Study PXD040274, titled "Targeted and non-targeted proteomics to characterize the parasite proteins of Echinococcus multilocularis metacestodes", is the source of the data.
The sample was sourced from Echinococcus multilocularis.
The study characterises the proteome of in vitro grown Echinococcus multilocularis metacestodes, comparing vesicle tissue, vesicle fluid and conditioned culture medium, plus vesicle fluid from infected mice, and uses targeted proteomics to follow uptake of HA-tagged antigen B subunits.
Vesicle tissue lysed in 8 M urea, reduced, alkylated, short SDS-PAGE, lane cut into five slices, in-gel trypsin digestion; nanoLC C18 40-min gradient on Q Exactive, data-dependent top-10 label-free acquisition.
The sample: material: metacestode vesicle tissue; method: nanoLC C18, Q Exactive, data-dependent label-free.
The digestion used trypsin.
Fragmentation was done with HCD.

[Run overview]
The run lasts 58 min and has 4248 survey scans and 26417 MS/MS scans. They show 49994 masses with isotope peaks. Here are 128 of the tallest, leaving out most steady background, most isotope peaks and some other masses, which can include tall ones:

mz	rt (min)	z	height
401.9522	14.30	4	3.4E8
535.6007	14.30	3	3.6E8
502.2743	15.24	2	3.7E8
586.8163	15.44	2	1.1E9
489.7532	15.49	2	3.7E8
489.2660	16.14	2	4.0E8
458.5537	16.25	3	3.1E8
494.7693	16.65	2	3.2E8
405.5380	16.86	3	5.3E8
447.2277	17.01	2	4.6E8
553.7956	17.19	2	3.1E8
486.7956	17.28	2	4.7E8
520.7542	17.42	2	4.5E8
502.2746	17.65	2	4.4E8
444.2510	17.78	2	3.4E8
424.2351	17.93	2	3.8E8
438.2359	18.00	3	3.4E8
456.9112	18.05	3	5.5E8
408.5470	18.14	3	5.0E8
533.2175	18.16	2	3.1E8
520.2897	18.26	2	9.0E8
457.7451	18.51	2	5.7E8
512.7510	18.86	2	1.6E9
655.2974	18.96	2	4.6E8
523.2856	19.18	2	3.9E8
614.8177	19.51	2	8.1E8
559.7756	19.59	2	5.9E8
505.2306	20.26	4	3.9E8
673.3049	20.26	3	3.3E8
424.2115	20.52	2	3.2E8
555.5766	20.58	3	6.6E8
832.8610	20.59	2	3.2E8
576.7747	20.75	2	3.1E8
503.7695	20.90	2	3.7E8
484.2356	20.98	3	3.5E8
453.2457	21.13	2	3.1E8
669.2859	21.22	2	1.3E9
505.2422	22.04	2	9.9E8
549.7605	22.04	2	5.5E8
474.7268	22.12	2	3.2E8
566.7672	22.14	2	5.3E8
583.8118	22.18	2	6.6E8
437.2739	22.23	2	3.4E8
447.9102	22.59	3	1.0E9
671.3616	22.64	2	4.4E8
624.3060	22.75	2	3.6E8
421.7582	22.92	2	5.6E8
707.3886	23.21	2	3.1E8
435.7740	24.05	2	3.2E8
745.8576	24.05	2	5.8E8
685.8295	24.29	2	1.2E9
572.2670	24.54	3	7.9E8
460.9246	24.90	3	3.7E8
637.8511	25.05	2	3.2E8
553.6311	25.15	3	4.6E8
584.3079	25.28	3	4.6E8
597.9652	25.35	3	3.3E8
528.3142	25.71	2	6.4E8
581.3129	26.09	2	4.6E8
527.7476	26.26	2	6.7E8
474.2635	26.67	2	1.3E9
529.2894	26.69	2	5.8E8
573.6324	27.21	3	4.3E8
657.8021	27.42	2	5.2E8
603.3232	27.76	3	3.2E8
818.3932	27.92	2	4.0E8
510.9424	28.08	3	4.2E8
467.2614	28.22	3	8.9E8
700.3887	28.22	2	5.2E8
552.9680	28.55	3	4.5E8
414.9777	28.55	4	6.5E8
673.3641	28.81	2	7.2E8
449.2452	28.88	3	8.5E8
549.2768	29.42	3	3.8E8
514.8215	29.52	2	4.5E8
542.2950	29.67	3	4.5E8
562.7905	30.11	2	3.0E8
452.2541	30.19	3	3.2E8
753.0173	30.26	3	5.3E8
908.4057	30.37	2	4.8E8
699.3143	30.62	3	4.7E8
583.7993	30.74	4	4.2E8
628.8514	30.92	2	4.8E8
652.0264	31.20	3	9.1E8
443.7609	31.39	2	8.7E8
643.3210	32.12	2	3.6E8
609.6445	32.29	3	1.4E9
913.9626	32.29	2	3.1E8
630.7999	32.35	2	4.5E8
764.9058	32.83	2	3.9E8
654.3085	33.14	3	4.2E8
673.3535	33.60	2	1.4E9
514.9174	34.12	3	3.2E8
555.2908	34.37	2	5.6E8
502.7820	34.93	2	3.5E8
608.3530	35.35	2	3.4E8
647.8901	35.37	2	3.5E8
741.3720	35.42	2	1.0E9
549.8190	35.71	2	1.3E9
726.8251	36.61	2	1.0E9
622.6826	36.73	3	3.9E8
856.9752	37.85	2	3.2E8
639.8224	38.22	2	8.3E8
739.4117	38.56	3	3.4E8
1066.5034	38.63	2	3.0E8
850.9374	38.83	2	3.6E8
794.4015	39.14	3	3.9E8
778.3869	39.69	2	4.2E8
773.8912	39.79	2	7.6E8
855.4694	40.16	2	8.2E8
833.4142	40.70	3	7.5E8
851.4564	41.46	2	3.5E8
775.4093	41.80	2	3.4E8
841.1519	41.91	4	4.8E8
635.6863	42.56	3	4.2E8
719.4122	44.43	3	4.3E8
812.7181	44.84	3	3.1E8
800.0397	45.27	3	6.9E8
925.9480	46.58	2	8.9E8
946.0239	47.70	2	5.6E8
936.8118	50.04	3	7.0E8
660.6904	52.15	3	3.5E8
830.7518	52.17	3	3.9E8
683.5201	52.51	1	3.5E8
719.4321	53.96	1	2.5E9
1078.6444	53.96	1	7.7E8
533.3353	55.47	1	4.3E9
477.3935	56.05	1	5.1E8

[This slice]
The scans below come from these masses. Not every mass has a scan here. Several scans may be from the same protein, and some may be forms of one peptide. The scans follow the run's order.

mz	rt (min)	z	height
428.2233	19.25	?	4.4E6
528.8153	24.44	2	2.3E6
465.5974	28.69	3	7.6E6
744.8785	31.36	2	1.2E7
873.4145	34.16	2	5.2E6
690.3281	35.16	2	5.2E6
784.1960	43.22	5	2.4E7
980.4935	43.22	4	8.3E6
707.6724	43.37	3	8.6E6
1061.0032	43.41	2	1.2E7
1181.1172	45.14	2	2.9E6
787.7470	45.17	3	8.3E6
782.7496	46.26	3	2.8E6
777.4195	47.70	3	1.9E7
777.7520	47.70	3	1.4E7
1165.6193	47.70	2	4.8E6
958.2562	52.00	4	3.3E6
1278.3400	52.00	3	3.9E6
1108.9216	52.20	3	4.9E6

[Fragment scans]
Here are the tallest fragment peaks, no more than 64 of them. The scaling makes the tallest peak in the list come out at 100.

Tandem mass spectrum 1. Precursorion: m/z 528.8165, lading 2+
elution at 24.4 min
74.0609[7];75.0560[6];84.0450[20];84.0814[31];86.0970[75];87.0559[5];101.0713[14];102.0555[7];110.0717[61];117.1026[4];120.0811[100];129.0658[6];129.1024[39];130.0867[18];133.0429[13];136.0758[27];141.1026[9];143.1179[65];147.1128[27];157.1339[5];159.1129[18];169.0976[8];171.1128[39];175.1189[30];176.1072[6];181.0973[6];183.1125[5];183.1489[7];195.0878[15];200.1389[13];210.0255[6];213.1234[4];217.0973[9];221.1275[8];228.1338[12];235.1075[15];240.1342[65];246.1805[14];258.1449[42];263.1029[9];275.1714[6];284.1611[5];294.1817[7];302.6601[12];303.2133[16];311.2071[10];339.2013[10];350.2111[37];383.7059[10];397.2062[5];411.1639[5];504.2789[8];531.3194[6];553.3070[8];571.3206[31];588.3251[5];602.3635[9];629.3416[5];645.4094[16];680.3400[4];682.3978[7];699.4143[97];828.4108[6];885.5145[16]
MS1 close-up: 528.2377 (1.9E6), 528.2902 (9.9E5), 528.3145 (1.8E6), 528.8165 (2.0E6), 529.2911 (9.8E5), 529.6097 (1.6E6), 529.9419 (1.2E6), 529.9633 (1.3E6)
Assignments:
y1 +K 147.1128
y2 +R 303.2133
y4 +LD 531.3194
y5 +A 602.3635
y6 +P 699.4143
y6^2+ 350.2111
y8 +SV 885.5145
b2 +GI 171.1128
b3 +S 258.1449
y1-H2O 129.1024
y1-NH3 130.0867
b3-H2O 240.1342
b4-H2O 339.2013
a2 143.1179
internal-PA-CO 141.1026
internal-PA 169.0976
internal-SVP 284.1611
internal-PALD 397.2062
internal-PALDR 553.3070
imm K-NH3 84.0814
imm L/I 86.0970
Call: GISVPALDRK isolated at M+1, very strong
Source protein: H(+)-transporting two-sector ATPase (EmuJ_000183100, A0A087W0E8)

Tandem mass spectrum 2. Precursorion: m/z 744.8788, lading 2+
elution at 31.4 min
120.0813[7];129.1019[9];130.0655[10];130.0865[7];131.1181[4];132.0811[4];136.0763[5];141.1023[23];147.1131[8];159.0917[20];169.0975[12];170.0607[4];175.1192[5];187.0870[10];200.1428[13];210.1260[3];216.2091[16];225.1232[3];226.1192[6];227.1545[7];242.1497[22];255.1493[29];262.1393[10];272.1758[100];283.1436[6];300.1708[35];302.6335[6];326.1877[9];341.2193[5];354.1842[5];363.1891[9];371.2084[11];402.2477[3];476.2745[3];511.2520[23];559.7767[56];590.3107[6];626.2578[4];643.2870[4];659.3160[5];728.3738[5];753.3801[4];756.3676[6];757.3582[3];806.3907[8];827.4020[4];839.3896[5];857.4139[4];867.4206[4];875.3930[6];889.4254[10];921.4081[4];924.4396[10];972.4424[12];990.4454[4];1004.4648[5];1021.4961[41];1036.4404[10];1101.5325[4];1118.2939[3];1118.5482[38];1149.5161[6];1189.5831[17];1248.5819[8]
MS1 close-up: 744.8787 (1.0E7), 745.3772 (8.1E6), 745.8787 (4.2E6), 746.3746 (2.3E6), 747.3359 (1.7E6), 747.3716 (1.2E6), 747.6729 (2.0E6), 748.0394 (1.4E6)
Assignments:
y1 +K 147.1131
y2 +D 262.1393
y3 +T 363.1891
y4 +I 476.2745
y5 +N 590.3107
y6 +Y 753.3801
y7 +N 867.4206
y8 +G 924.4396
y9 +P 1021.4961
y9^2+ 511.2520
y10 +P 1118.5482
y10^2+ 559.7767
y11 +A 1189.5831
b2 +WI 300.1708
b3 +A 371.2084
y1-H2O 129.1019
y1-NH3 130.0865
y9-NH3 1004.4648
y10-NH3 1101.5325
a2 272.1758
internal-AP-CO 141.1023
internal-AP 169.0975
internal-PPGNYN 643.2870
internal-PGNYNI 659.3160
imm Y 136.0763
imm W 159.0917
Call: WIAPPGNYNITDK, very strong
Source protein: H(+)-transporting two-sector ATPase (EmuJ_000183100, A0A087W0E8)
Likely interfering peptide: LQVIDDGMTDLNR (2+, m/z 745.37): y1 175.1192, b2 242.1497, b3 341.2193, y3 402.2477, y8 921.4081, y9 1036.4404, y10 1149.5161, y11 1248.5819

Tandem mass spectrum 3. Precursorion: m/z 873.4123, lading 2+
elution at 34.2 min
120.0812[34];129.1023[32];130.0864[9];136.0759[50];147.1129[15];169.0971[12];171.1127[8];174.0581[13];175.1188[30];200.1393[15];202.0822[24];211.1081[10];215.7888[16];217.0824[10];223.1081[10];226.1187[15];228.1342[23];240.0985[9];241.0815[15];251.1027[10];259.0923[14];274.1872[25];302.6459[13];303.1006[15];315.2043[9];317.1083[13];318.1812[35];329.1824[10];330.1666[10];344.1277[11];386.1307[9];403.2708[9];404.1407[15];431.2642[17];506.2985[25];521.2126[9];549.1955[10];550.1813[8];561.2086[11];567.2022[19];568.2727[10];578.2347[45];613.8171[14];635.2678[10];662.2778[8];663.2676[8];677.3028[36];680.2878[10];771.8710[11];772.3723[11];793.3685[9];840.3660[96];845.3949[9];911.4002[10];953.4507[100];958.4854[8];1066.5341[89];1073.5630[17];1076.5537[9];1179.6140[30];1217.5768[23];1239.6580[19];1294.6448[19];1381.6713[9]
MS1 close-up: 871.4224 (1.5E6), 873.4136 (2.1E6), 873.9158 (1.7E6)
Assignments:
y1 +R 175.1188
y4 +C(cam)GE 521.2126
y5 +G 578.2347
y6 +V 677.3028
y7 +Y 840.3660
y8 +I 953.4507
y9 +I 1066.5341
y10 +I 1179.6140
y11 +D 1294.6448
y12 +S 1381.6713
b2 +YS 251.1027
b5 +NSD 567.2022
b6 +I 680.2878
b7 +I 793.3685
y5-NH3 561.2086
b5-H2O 549.1955
b5-NH3 550.1813
b6-H2O 662.2778
b6-NH3 663.2676
a2 223.1081
internal-SN 202.0822
internal-NSD 317.1083
internal-SNSD 404.1407
imm Y 136.0759
Call: YSNSDIIIYVGC(cam)GER, very strong
Source protein: H(+)-transporting two-sector ATPase (EmuJ_000183100, A0A087W0E8)

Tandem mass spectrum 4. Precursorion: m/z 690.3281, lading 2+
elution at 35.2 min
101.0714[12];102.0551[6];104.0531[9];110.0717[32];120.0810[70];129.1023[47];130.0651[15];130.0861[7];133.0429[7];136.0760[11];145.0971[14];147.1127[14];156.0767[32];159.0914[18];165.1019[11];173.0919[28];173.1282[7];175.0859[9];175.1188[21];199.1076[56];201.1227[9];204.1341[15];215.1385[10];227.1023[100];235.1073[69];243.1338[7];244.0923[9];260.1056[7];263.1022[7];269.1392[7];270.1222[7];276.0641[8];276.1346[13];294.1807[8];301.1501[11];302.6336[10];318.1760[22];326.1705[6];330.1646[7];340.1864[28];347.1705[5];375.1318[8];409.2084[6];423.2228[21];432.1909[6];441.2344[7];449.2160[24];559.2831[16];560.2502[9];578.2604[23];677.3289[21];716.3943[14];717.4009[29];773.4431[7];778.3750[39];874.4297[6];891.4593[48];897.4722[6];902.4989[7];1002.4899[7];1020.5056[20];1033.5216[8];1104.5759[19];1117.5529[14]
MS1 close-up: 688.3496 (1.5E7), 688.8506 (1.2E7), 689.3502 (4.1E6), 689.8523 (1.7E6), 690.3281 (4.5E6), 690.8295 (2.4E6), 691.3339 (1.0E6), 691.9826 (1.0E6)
Assignments:
y1 +K 147.1127
y2 +G 204.1341
y3 +N 318.1760
y4 +M 449.2160
y5 +E 578.2604
y6 +V 677.3289
y7 +T 778.3750
y8 +L 891.4593
y9 +E 1020.5056
y10 +P 1117.5529
y10^2+ 559.2831
b2 +DF 263.1022
y1-H2O 129.1023
y1-NH3 130.0861
y3-NH3 301.1501
y4-NH3 432.1909
y5-H2O 560.2502
y6-H2O^2+ 330.1646
y8-NH3 874.4297
y9-H2O 1002.4899
a2 235.1073
internal-TV-CO 173.1282
internal-PE-CO 199.1076
internal-TV 201.1227
internal-LT 215.1385
internal-PE 227.1023
internal-EL 243.1338
internal-PEL 340.1864
internal-EMN 375.1318
internal-PELT 441.2344
imm E 102.0551
imm M 104.0531
imm F 120.0810
Call: DFPELTVEMNGK, very strong
Source protein: H(+)-transporting two-sector ATPase (EmuJ_000183100, A0A087W0E8)

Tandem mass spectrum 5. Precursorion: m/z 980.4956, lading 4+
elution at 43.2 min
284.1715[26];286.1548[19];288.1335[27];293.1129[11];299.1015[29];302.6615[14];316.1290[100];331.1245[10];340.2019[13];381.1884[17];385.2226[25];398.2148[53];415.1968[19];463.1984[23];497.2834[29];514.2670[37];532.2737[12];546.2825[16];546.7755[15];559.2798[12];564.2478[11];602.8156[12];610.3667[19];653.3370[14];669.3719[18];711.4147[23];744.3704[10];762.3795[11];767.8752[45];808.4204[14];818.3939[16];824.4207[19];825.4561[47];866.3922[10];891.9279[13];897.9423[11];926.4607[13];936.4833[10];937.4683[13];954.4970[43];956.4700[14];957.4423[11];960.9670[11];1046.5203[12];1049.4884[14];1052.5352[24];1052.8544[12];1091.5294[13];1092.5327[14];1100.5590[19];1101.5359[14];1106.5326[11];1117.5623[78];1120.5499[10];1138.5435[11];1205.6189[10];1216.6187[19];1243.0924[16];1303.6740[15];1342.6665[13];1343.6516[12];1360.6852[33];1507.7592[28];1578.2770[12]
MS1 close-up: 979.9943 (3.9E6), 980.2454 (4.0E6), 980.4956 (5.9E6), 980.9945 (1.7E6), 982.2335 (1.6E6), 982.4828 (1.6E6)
Assignments:
y2 +HK 284.1715
y3 +N 398.2148
y4 +V 497.2834
y5 +L 610.3667
y6 +T 711.4147
y7 +N 825.4561
y8 +E 954.4970
y9 +Y 1117.5623
y9^2+ 559.2798
y11 +SV 1303.6740
y12 +G 1360.6852
y13 +F 1507.7592
b3 +VVW 385.2226
b4 +E 514.2670
b6 +FT 762.3795
y3-NH3 381.1884
y8-H2O 936.4833
y8-NH3 937.4683
y12-H2O 1342.6665
y12-NH3 1343.6516
y20-NH3^2+ 1092.5327
b6-H2O 744.3704
internal-VW 286.1548
internal-WE-CO 288.1335
internal-YE 293.1129
internal-WE 316.1290
internal-TGGD 331.1245
internal-VWE 415.1968
internal-WEF 463.1984
internal-WEFT 564.2478
internal-PNSTLR 669.3719
Call: VVWEFTPNSTLRPGMHITGGDIFGSVYENTLVNHK isolated at M+3, moderate or VVWEFTPN(deam)STLRPGMHITGGDIFGSVYENTLVNHK isolated at M+2, very weak
The extra dalton could be deamidation or an isotope peak.
Source protein: H(+)-transporting two-sector ATPase (EmuJ_000183100, A0A087W0E8)

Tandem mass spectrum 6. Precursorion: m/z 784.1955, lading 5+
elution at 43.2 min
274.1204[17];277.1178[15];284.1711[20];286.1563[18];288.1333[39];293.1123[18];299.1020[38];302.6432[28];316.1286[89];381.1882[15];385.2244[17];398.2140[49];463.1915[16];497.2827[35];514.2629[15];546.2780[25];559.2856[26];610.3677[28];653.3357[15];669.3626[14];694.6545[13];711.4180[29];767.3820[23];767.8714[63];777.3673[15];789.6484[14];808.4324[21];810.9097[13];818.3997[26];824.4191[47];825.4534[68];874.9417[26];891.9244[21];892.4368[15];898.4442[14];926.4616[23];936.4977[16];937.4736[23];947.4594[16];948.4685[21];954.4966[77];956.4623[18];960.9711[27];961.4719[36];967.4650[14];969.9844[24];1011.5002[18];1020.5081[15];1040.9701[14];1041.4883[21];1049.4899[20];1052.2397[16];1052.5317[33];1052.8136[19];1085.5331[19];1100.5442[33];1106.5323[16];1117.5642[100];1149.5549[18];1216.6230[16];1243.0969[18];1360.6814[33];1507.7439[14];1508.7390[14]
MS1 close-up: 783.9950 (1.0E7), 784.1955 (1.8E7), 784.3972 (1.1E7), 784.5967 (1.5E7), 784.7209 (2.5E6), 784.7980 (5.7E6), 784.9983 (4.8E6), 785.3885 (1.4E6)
Assignments:
y2 +HK 284.1711
y3 +N 398.2140
y4 +V 497.2827
y5 +L 610.3677
y6 +T 711.4180
y7 +N 825.4534
y8 +E 954.4966
y9 +Y 1117.5642
y9^2+ 559.2856
y10 +V 1216.6230
y12 +GS 1360.6814
y13 +F 1507.7439
y14^2+ +I 810.9097
b3 +VVW 385.2244
b4 +E 514.2629
y3-NH3 381.1882
y7-NH3 808.4324
y8-H2O 936.4977
y8-NH3 937.4736
y9-NH3 1100.5442
y18-NH3^2+ 967.4650
b8-NH3 956.4623
internal-EF 277.1178
internal-VW 286.1563
internal-WE-CO 288.1333
internal-YE 293.1123
internal-WE 316.1286
internal-PNSTLR 669.3626
y13 isotope 1508.7390
Call: VVWEFTPNSTLRPGMHITGGDIFGSVYENTLVNHK isolated at M+1, strong
Source protein: H(+)-transporting two-sector ATPase (EmuJ_000183100, A0A087W0E8)

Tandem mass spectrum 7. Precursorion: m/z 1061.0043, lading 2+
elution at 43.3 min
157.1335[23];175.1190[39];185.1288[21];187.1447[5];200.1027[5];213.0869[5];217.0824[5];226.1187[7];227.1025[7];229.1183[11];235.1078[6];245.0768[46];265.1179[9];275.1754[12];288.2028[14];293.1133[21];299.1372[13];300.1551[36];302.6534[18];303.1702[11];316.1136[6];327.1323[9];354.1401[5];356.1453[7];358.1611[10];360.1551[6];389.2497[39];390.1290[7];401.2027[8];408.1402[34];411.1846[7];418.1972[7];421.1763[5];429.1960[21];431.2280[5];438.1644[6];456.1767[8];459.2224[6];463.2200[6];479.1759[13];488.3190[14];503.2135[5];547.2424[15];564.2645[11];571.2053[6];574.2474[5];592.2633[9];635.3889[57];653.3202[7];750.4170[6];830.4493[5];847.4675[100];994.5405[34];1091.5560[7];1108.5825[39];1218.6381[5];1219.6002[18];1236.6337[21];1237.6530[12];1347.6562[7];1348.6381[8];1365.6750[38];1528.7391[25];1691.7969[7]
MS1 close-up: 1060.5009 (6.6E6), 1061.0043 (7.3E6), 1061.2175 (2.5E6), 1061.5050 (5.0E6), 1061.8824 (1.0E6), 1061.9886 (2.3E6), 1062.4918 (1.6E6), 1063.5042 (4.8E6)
Assignments:
y1 +R 175.1190
y2 +L 288.2028
y3 +T 389.2497
y4 +V 488.3190
y5 +F 635.3889
y6 +D 750.4170
y7 +P 847.4675
y8 +F 994.5405
y9 +N 1108.5825
y10 +Q 1236.6337
y11 +E 1365.6750
y12 +Y 1528.7391
y13 +Y 1691.7969
b2 +AL 185.1288
b3 +D 300.1551
b4 +E 429.1960
b5 +Y 592.2633
y7-NH3 830.4493
y9-NH3 1091.5560
y10-H2O 1218.6381
y10-NH3 1219.6002
y11-H2O 1347.6562
y11-NH3 1348.6381
b4-H2O 411.1846
b5-H2O 574.2474
a2 157.1335
a4 401.2027
a5 564.2645
internal-PD 213.0869
internal-DE-CO 217.0824
internal-LD 229.1183
internal-DE 245.0768
internal-EY-CO 265.1179
internal-EY 293.1133
internal-YY-CO 299.1372
internal-YY 327.1323
internal-LDE 358.1611
internal-FPD 360.1551
internal-DEY-H2O 390.1290
internal-DEY 408.1402
internal-EYY-H2O 438.1644
internal-EYY 456.1767
internal-PDFV 459.2224
internal-DFVT 463.2200
internal-DEYY 571.2053
Call: ALDEYYEQNFPDFVTLR isolated at M+1, very strong
Source protein: H(+)-transporting two-sector ATPase (EmuJ_000183100, A0A087W0E8)

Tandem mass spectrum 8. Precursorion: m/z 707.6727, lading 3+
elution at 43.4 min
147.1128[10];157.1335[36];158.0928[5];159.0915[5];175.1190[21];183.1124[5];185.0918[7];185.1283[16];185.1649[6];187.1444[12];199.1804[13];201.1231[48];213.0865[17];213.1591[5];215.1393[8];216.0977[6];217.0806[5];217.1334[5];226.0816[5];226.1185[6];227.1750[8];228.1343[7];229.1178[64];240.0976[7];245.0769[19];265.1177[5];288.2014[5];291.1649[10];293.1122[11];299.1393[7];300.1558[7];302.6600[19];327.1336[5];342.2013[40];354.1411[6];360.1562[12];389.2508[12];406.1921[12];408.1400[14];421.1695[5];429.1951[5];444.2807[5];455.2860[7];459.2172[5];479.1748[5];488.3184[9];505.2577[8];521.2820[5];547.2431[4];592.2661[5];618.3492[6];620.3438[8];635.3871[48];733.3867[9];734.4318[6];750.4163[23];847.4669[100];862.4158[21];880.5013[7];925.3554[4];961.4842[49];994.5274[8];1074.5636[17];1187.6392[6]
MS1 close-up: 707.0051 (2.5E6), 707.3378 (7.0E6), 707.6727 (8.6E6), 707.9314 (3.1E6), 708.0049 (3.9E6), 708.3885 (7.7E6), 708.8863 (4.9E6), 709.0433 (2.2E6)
Assignments:
y1 +R 175.1190
y2 +L 288.2014
y3 +T 389.2508
y4 +V 488.3184
y5 +F 635.3871
y6 +D 750.4163
y7 +P 847.4669
y8 +F 994.5274
b2 +AL 185.1283
b3 +D 300.1558
b4 +E 429.1951
b5 +Y 592.2661
y1-NH3 158.0928
y6-NH3 733.3867
a2 157.1335
internal-FPD 360.1562
internal-DEY 408.1400
internal-YEQ 421.1695
Call: ALDEYYEQNFPDFVTLR isolated at M+1, very strong
Source protein: H(+)-transporting two-sector ATPase (EmuJ_000183100, A0A087W0E8)

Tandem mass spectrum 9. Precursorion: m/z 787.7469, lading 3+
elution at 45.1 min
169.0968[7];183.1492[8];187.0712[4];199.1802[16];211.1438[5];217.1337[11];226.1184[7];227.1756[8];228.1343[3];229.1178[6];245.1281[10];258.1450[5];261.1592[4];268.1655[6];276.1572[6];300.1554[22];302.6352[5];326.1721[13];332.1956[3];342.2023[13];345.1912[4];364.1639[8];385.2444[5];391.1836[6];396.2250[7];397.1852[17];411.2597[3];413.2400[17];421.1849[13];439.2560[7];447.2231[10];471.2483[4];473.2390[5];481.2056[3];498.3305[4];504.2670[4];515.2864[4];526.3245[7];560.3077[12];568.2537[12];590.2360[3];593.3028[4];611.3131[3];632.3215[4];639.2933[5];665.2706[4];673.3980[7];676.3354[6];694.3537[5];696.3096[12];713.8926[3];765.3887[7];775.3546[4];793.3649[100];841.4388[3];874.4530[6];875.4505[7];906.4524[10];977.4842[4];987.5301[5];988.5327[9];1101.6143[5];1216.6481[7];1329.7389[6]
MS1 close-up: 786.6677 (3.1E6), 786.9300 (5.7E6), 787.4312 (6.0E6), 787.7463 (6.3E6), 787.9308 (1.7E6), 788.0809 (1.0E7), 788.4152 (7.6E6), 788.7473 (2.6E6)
Assignments:
y3 +C(cam)GK 364.1639
y4 +G 421.1849
y5 +F 568.2537
y6 +A 639.2933
y7 +G 696.3096
y8 +P 793.3649
y8^2+ 397.1852
y9 +I 906.4524
y10 +A 977.4842
b2 +IL 227.1756
b3 +D 342.2023
b4 +A 413.2400
b5 +L 526.3245
b6 +F 673.3980
a2 199.1802
a4 385.2444
a5 498.3305
internal-PA 169.0968
internal-IP-CO 183.1492
internal-DA 187.0712
internal-IP 211.1438
internal-FP-CO 217.1337
internal-PGA 226.1184
internal-VQ 228.1343
internal-LD 229.1178
internal-FP 245.1281
internal-LF 261.1592
internal-PAV 268.1655
internal-LDA 300.1554
internal-ALF 332.1956
internal-PAVQ 396.2250
internal-DALF 447.2231
internal-PGAFGC(cam) 590.2360
Call: ILDALFPAVQGGTTAIPGAFGC(cam)GK, very strong
Source protein: H(+)-transporting two-sector ATPase (EmuJ_000183100, A0A087W0E8)

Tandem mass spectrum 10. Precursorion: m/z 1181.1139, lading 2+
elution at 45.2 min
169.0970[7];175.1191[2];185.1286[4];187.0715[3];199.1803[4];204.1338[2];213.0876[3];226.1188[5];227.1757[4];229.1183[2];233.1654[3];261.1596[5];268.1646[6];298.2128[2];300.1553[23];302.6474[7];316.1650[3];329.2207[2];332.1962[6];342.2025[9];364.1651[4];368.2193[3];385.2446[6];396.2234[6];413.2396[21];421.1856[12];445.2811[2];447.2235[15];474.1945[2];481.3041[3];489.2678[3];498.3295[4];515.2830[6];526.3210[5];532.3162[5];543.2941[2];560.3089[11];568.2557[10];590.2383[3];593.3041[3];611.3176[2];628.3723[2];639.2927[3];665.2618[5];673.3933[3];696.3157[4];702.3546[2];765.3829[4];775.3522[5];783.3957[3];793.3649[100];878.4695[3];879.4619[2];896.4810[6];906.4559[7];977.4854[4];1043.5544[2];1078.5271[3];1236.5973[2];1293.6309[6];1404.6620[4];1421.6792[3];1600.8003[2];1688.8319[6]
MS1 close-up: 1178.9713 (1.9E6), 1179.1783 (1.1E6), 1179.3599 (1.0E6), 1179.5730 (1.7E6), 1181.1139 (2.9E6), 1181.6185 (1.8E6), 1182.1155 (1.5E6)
Same neutral mass as scan 9, at another charge and at about the same time. The peaks in common include scan 9's y3, y4, y5, y6, y7, y8, y9 and y10.
Assignments:
y2 +GK 204.1338
y3 +C(cam) 364.1651
y4 +G 421.1856
y5 +F 568.2557
y6 +A 639.2927
y7 +G 696.3157
y8 +P 793.3649
y9 +I 906.4559
y10 +A 977.4854
y11 +T 1078.5271
y13 +GT 1236.5973
y14 +G 1293.6309
y15 +Q 1421.6792
y18 +PAV 1688.8319
b2 +IL 227.1757
b3 +D 342.2025
b4 +A 413.2396
b5 +L 526.3210
b6 +F 673.3933
y15-NH3 1404.6620
a2 199.1803
a4 385.2446
a5 498.3295
internal-PA 169.0970
internal-AL 185.1286
internal-DA 187.0715
internal-PGA 226.1188
internal-LD 229.1183
internal-LF-CO 233.1654
internal-LF 261.1596
internal-PAV 268.1646
internal-LDA 300.1553
internal-FPA 316.1650
internal-ALF 332.1962
internal-PAVQ 396.2234
internal-DALF 447.2235
internal-PGAFGC(cam) 590.2383
Call: ILDALFPAVQGGTTAIPGAFGC(cam)GK, very strong
Source protein: H(+)-transporting two-sector ATPase (EmuJ_000183100, A0A087W0E8)

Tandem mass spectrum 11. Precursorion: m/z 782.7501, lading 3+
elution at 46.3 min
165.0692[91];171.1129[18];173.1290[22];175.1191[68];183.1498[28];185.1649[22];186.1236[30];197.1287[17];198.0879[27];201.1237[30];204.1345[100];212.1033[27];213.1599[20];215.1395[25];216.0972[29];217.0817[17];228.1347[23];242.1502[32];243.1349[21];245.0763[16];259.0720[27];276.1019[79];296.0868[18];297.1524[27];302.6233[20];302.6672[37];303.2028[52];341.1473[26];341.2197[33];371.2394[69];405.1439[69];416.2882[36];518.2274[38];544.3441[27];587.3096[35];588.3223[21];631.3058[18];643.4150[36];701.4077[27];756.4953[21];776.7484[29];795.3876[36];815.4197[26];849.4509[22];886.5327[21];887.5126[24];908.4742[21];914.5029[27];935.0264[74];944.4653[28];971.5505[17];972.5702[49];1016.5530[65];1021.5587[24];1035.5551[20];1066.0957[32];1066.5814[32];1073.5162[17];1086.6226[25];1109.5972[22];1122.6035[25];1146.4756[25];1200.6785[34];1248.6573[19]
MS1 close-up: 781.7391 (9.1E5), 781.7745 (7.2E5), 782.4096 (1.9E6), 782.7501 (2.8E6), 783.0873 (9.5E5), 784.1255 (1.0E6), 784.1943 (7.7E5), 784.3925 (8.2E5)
Assignments:
y2 +GK 204.1345
y3 +V 303.2028
y4 +L 416.2882
y5 +Q 544.3441
y6 +V 643.4150
y7 +I 756.4953
y9 +SE 972.5702
y11 +DL 1200.6785
y16^2+ 914.5029
y18^2+ +EI 1035.5551
b2 +M(ox)Q 276.1019
b3 +E 405.1439
b4 +I 518.2274
b5 +L 631.3058
y2-H2O 186.1236
y15-NH3^2+ 849.4509
b2-CH4SO 212.1033
b2-NH3 259.0720
b3-CH4SO 341.1473
precursor-NH3^3+ 776.7484
internal-IVQ 341.2197
Call: M(ox)QEILQEEKDLSEIVQLVGK isolated at M+1, very strong
Source protein: H(+)-transporting two-sector ATPase (EmuJ_000183100, A0A087W0E8)

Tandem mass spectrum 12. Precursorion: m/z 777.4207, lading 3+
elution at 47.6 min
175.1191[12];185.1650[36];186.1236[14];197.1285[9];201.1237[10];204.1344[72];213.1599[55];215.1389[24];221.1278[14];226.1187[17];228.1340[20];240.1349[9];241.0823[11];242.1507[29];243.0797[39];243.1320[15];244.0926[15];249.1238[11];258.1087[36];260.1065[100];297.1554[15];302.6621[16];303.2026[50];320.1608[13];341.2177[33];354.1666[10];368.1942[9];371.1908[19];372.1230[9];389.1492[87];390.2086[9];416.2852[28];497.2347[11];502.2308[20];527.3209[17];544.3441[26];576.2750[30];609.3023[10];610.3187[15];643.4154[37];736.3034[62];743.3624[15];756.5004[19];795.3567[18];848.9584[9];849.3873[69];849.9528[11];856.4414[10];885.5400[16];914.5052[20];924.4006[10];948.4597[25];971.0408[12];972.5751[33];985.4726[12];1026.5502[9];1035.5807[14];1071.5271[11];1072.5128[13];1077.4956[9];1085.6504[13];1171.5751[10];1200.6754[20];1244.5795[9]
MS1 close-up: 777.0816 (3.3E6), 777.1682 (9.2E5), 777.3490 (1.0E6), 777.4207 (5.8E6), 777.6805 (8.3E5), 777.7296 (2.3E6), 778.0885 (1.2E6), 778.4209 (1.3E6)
Assignments:
y2 +GK 204.1344
y3 +V 303.2026
y4 +L 416.2852
y5 +Q 544.3441
y6 +V 643.4154
y7 +I 756.5004
y8 +E 885.5400
y9 +S 972.5751
y10 +L 1085.6504
y11 +D 1200.6754
y16^2+ 914.5052
y17^2+ +I 971.0408
y18^2+ +E 1035.5807
b2 +MQ 260.1065
b3 +E 389.1492
b4 +I 502.2308
b6 +LQ 743.3624
b10 1244.5795
y2-H2O 186.1236
y5-NH3 527.3209
y15-H2O^2+ 848.9584
y18-H2O^2+ 1026.5502
b2-NH3 243.0797
b3-NH3 372.1230
b16-H2O^2+ 948.4597
internal-IV-CO 185.1650
internal-LS 201.1237
internal-IV 213.1599
internal-EI-CO 215.1389
internal-VQ 228.1340
internal-LQ 242.1507
internal-EI 243.1320
internal-QE 258.1087
internal-IVQ 341.2177
internal-QEI 371.1908
Call: MQEILQEEKDLSEIVQLVGK isolated at M+1, strong
Source protein: H(+)-transporting two-sector ATPase (EmuJ_000183100, A0A087W0E8)

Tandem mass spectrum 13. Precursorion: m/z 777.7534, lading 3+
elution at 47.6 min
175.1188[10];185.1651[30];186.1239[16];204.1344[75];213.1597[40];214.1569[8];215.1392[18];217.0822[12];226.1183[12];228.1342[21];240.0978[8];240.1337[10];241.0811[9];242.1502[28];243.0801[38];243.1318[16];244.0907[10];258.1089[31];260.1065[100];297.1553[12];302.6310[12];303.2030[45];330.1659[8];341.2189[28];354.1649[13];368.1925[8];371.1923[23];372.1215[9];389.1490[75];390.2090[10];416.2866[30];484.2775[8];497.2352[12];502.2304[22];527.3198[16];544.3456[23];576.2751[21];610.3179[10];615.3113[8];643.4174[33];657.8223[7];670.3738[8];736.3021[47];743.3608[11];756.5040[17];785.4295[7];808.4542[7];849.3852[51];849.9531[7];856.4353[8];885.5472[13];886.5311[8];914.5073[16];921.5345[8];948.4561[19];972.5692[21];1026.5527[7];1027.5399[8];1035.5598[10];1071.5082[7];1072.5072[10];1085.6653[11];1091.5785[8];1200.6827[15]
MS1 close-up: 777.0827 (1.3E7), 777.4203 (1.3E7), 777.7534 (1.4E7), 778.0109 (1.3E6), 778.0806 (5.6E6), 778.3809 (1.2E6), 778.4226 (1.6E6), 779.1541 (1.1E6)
Assignments:
y2 +GK 204.1344
y3 +V 303.2030
y4 +L 416.2866
y5 +Q 544.3456
y6 +V 643.4174
y7 +I 756.5040
y8 +E 885.5472
y9 +S 972.5692
y10 +L 1085.6653
y11 +D 1200.6827
y16^2+ 914.5073
y18^2+ +EI 1035.5598
b2 +MQ 260.1065
b3 +E 389.1490
b4 +I 502.2304
b5 +L 615.3113
b6 +Q 743.3608
y2-H2O 186.1239
y5-NH3 527.3198
y14-NH3^2+ 785.4295
y18-H2O^2+ 1026.5527
b2-NH3 243.0801
b3-NH3 372.1215
b16-H2O^2+ 948.4561
internal-IV-CO 185.1651
internal-IV 213.1597
internal-LQ-CO 214.1569
internal-EI-CO 215.1392
internal-SE 217.0822
internal-VQ 228.1342
internal-QE-H2O 240.0978
internal-LQ 242.1502
internal-EI 243.1318
internal-QE 258.1089
internal-LSE 330.1659
internal-IVQ 341.2189
internal-QEI 371.1923
internal-QEIL 484.2775
Call: MQEILQEEKDLSEIVQLVGK isolated at M+2, very strong
Source protein: H(+)-transporting two-sector ATPase (EmuJ_000183100, A0A087W0E8)

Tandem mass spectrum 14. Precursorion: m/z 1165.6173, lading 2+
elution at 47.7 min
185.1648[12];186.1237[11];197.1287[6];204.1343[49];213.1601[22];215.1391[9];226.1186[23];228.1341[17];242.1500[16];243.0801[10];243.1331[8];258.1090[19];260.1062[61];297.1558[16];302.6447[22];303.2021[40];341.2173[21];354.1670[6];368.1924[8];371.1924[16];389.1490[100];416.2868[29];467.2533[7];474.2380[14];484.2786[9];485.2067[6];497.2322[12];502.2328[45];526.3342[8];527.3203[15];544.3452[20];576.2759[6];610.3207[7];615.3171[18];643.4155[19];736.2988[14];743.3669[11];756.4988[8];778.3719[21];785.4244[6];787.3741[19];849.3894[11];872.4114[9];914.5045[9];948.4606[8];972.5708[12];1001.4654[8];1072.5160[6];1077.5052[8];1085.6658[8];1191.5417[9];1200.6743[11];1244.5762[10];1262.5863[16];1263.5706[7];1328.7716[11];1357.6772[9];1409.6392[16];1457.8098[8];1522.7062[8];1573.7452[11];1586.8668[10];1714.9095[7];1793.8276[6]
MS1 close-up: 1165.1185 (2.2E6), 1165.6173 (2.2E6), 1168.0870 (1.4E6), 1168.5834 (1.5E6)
Assignments:
y2 +GK 204.1343
y3 +V 303.2021
y4 +L 416.2868
y5 +Q 544.3452
y6 +V 643.4155
y7 +I 756.4988
y9 +SE 972.5708
y10 +L 1085.6658
y11 +D 1200.6743
y12 +K 1328.7716
y13 +E 1457.8098
y14 +E 1586.8668
y15 +Q 1714.9095
y16^2+ +L 914.5045
b2 +MQ 260.1062
b3 +E 389.1490
b4 +I 502.2328
b5 +L 615.3171
b6 +Q 743.3669
b7 +E 872.4114
b8 +E 1001.4654
b10 +KD 1244.5762
b11 +L 1357.6772
b13 +SE 1573.7452
b13^2+ 787.3741
y2-H2O 186.1237
y5-NH3 527.3203
y14-NH3^2+ 785.4244
b2-NH3 243.0801
b4-NH3 485.2067
b13-H2O^2+ 778.3719
b16-H2O^2+ 948.4606
a4 474.2380
internal-IV-CO 185.1648
internal-IV 213.1601
internal-EI-CO 215.1391
internal-VQ 228.1341
internal-LQ 242.1500
internal-EI 243.1331
internal-QE 258.1090
internal-IVQ 341.2173
internal-QEI 371.1924
internal-QEIL 484.2786
Call: MQEILQEEKDLSEIVQLVGK isolated at M+1, very strong
Source protein: H(+)-transporting two-sector ATPase (EmuJ_000183100, A0A087W0E8)

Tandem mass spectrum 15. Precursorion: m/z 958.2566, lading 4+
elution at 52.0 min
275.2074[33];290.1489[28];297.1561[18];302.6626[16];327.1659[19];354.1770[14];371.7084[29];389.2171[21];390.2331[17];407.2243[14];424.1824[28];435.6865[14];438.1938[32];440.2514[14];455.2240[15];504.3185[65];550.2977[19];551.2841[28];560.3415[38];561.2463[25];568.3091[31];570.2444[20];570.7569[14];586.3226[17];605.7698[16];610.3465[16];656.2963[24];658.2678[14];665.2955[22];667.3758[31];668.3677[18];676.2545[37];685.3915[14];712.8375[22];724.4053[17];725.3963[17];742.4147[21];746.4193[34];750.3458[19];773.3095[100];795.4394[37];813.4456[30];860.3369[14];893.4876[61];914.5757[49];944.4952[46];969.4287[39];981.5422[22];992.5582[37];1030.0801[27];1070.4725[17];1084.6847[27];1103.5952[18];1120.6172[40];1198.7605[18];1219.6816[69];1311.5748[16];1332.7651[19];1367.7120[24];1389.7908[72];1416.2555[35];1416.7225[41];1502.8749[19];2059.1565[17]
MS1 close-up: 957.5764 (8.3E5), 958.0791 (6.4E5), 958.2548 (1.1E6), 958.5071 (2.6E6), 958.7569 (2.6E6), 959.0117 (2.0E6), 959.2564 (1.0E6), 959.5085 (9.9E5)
Assignments:
y2 +KK 275.2074
y3 +D 390.2331
y5 +GL 560.3415
y6 +W 746.4193
y7 +F 893.4876
y8 +V 992.5582
y9 +Q 1120.6172
y10 +V 1219.6816
y10^2+ 610.3465
y11 +I 1332.7651
y12 +G 1389.7908
y13 +L 1502.8749
y19 2059.1565
y19^2+ 1030.0801
y20^3+ +D 725.3963
y26^2+ 1367.7120
y27^2+ +P 1416.2555
y27^3+ 944.4952
b6 586.3226
b7 +V 685.3915
b8 +G 742.4147
b9 +A 813.4456
y9-NH3 1103.5952
b4-H2O 354.1770
b5-H2O 455.2240
b6-H2O 568.3091
b7-H2O 667.3758
b7-NH3 668.3677
b8-H2O 724.4053
b9-H2O 795.4394
internal-PPGGD 424.1824
Call: QGSVTIVGAVSPPGGDFSDPVTSATLGIVQVFWGLDKK, very strong
Source protein: H(+)-transporting two-sector ATPase (EmuJ_000183100, A0A087W0E8)

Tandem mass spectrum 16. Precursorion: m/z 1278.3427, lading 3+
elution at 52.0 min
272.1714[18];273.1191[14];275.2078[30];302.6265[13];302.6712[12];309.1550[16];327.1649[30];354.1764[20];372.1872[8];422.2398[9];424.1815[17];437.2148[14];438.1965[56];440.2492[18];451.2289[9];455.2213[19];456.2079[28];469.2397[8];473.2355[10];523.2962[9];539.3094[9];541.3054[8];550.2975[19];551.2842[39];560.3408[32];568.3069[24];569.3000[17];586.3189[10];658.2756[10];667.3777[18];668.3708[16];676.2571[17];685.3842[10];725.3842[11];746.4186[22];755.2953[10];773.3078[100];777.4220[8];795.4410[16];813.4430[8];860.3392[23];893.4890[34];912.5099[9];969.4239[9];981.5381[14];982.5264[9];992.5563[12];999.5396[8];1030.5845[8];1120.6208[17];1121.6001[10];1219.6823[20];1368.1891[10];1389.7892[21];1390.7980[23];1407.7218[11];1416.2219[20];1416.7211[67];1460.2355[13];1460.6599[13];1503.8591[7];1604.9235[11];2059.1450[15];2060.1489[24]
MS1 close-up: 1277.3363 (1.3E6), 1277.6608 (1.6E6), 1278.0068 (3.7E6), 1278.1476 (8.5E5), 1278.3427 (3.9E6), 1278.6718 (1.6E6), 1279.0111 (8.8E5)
Assignments:
y2 +KK 275.2078
y5 +GLD 560.3408
y6 +W 746.4186
y7 +F 893.4890
y8 +V 992.5563
y9 +Q 1120.6208
y10 +V 1219.6823
y12 +GI 1389.7892
y19 2059.1450
y27^2+ 1416.2219
b3 +QGS 273.1191
b4 +V 372.1872
b5 +T 473.2355
b6 +I 586.3189
b7 +V 685.3842
b9 +GA 813.4430
b10 +V 912.5099
b11 +S 999.5396
y27-NH3^2+ 1407.7218
b4-H2O 354.1764
b5-H2O 455.2213
b5-NH3 456.2079
b6-H2O 568.3069
b6-NH3 569.3000
b7-H2O 667.3777
b8-NH3 725.3842
b9-H2O 795.4410
b11-NH3 982.5264
internal-PPGG 309.1550
internal-PPGGD 424.1815
y12 isotope 1390.7980
y27^2+ isotope 1416.7211
y19 isotope 2060.1489
Call: QGSVTIVGAVSPPGGDFSDPVTSATLGIVQVFWGLDKK isolated at M+3, moderate or QGSVTIVGAVSPPGGDFSDPVTSATLGIVQ(deam)VFWGLDKK isolated at M+2, very weak
The extra dalton could be deamidation or an isotope peak.
Source protein: H(+)-transporting two-sector ATPase (EmuJ_000183100, A0A087W0E8)

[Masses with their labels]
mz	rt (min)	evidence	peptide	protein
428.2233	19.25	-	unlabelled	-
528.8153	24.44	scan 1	GISVPALDRK isolated at M+1	H(+)-transporting two-sector ATPase (A0A087W0E8)
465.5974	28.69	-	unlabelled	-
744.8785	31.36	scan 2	WIAPPGNYNITDK	H(+)-transporting two-sector ATPase (A0A087W0E8)
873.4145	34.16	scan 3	YSNSDIIIYVGC(cam)GER	H(+)-transporting two-sector ATPase (A0A087W0E8)
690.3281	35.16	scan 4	DFPELTVEMNGK	H(+)-transporting two-sector ATPase (A0A087W0E8)
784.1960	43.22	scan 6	VVWEFTPNSTLRPGMHITGGDIFGSVYENTLVNHK isolated at M+1	H(+)-transporting two-sector ATPase (A0A087W0E8)
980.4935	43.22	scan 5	VVWEFTPNSTLRPGMHITGGDIFGSVYENTLVNHK isolated at M+3 (uncertain)	H(+)-transporting two-sector ATPase (A0A087W0E8)
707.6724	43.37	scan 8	ALDEYYEQNFPDFVTLR isolated at M+1	H(+)-transporting two-sector ATPase (A0A087W0E8)
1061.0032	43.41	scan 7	ALDEYYEQNFPDFVTLR isolated at M+1	H(+)-transporting two-sector ATPase (A0A087W0E8)
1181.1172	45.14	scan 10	ILDALFPAVQGGTTAIPGAFGC(cam)GK	H(+)-transporting two-sector ATPase (A0A087W0E8)
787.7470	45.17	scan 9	ILDALFPAVQGGTTAIPGAFGC(cam)GK	H(+)-transporting two-sector ATPase (A0A087W0E8)
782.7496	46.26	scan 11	M(ox)QEILQEEKDLSEIVQLVGK isolated at M+1	H(+)-transporting two-sector ATPase (A0A087W0E8)
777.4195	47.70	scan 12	MQEILQEEKDLSEIVQLVGK isolated at M+1	H(+)-transporting two-sector ATPase (A0A087W0E8)
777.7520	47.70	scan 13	MQEILQEEKDLSEIVQLVGK isolated at M+2	H(+)-transporting two-sector ATPase (A0A087W0E8)
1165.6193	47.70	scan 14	MQEILQEEKDLSEIVQLVGK isolated at M+1	H(+)-transporting two-sector ATPase (A0A087W0E8)
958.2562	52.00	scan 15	QGSVTIVGAVSPPGGDFSDPVTSATLGIVQVFWGLDKK	H(+)-transporting two-sector ATPase (A0A087W0E8)
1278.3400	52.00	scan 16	QGSVTIVGAVSPPGGDFSDPVTSATLGIVQVFWGLDKK isolated at M+3 (uncertain)	H(+)-transporting two-sector ATPase (A0A087W0E8)
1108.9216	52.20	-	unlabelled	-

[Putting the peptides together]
- Scans 1, 2, 3, 4, 5, 6, 7, 8, 9, 10, 11, 12, 13, 14, 15 and 16: 9 peptides of H(+)-transporting two-sector ATPase (EmuJ_000183100, A0A087W0E8). These scans cover residues 123-167, 180-192, 235-258, 268-282, 292-303, 404-441, 463-479 and 482-501 of its 621 residues.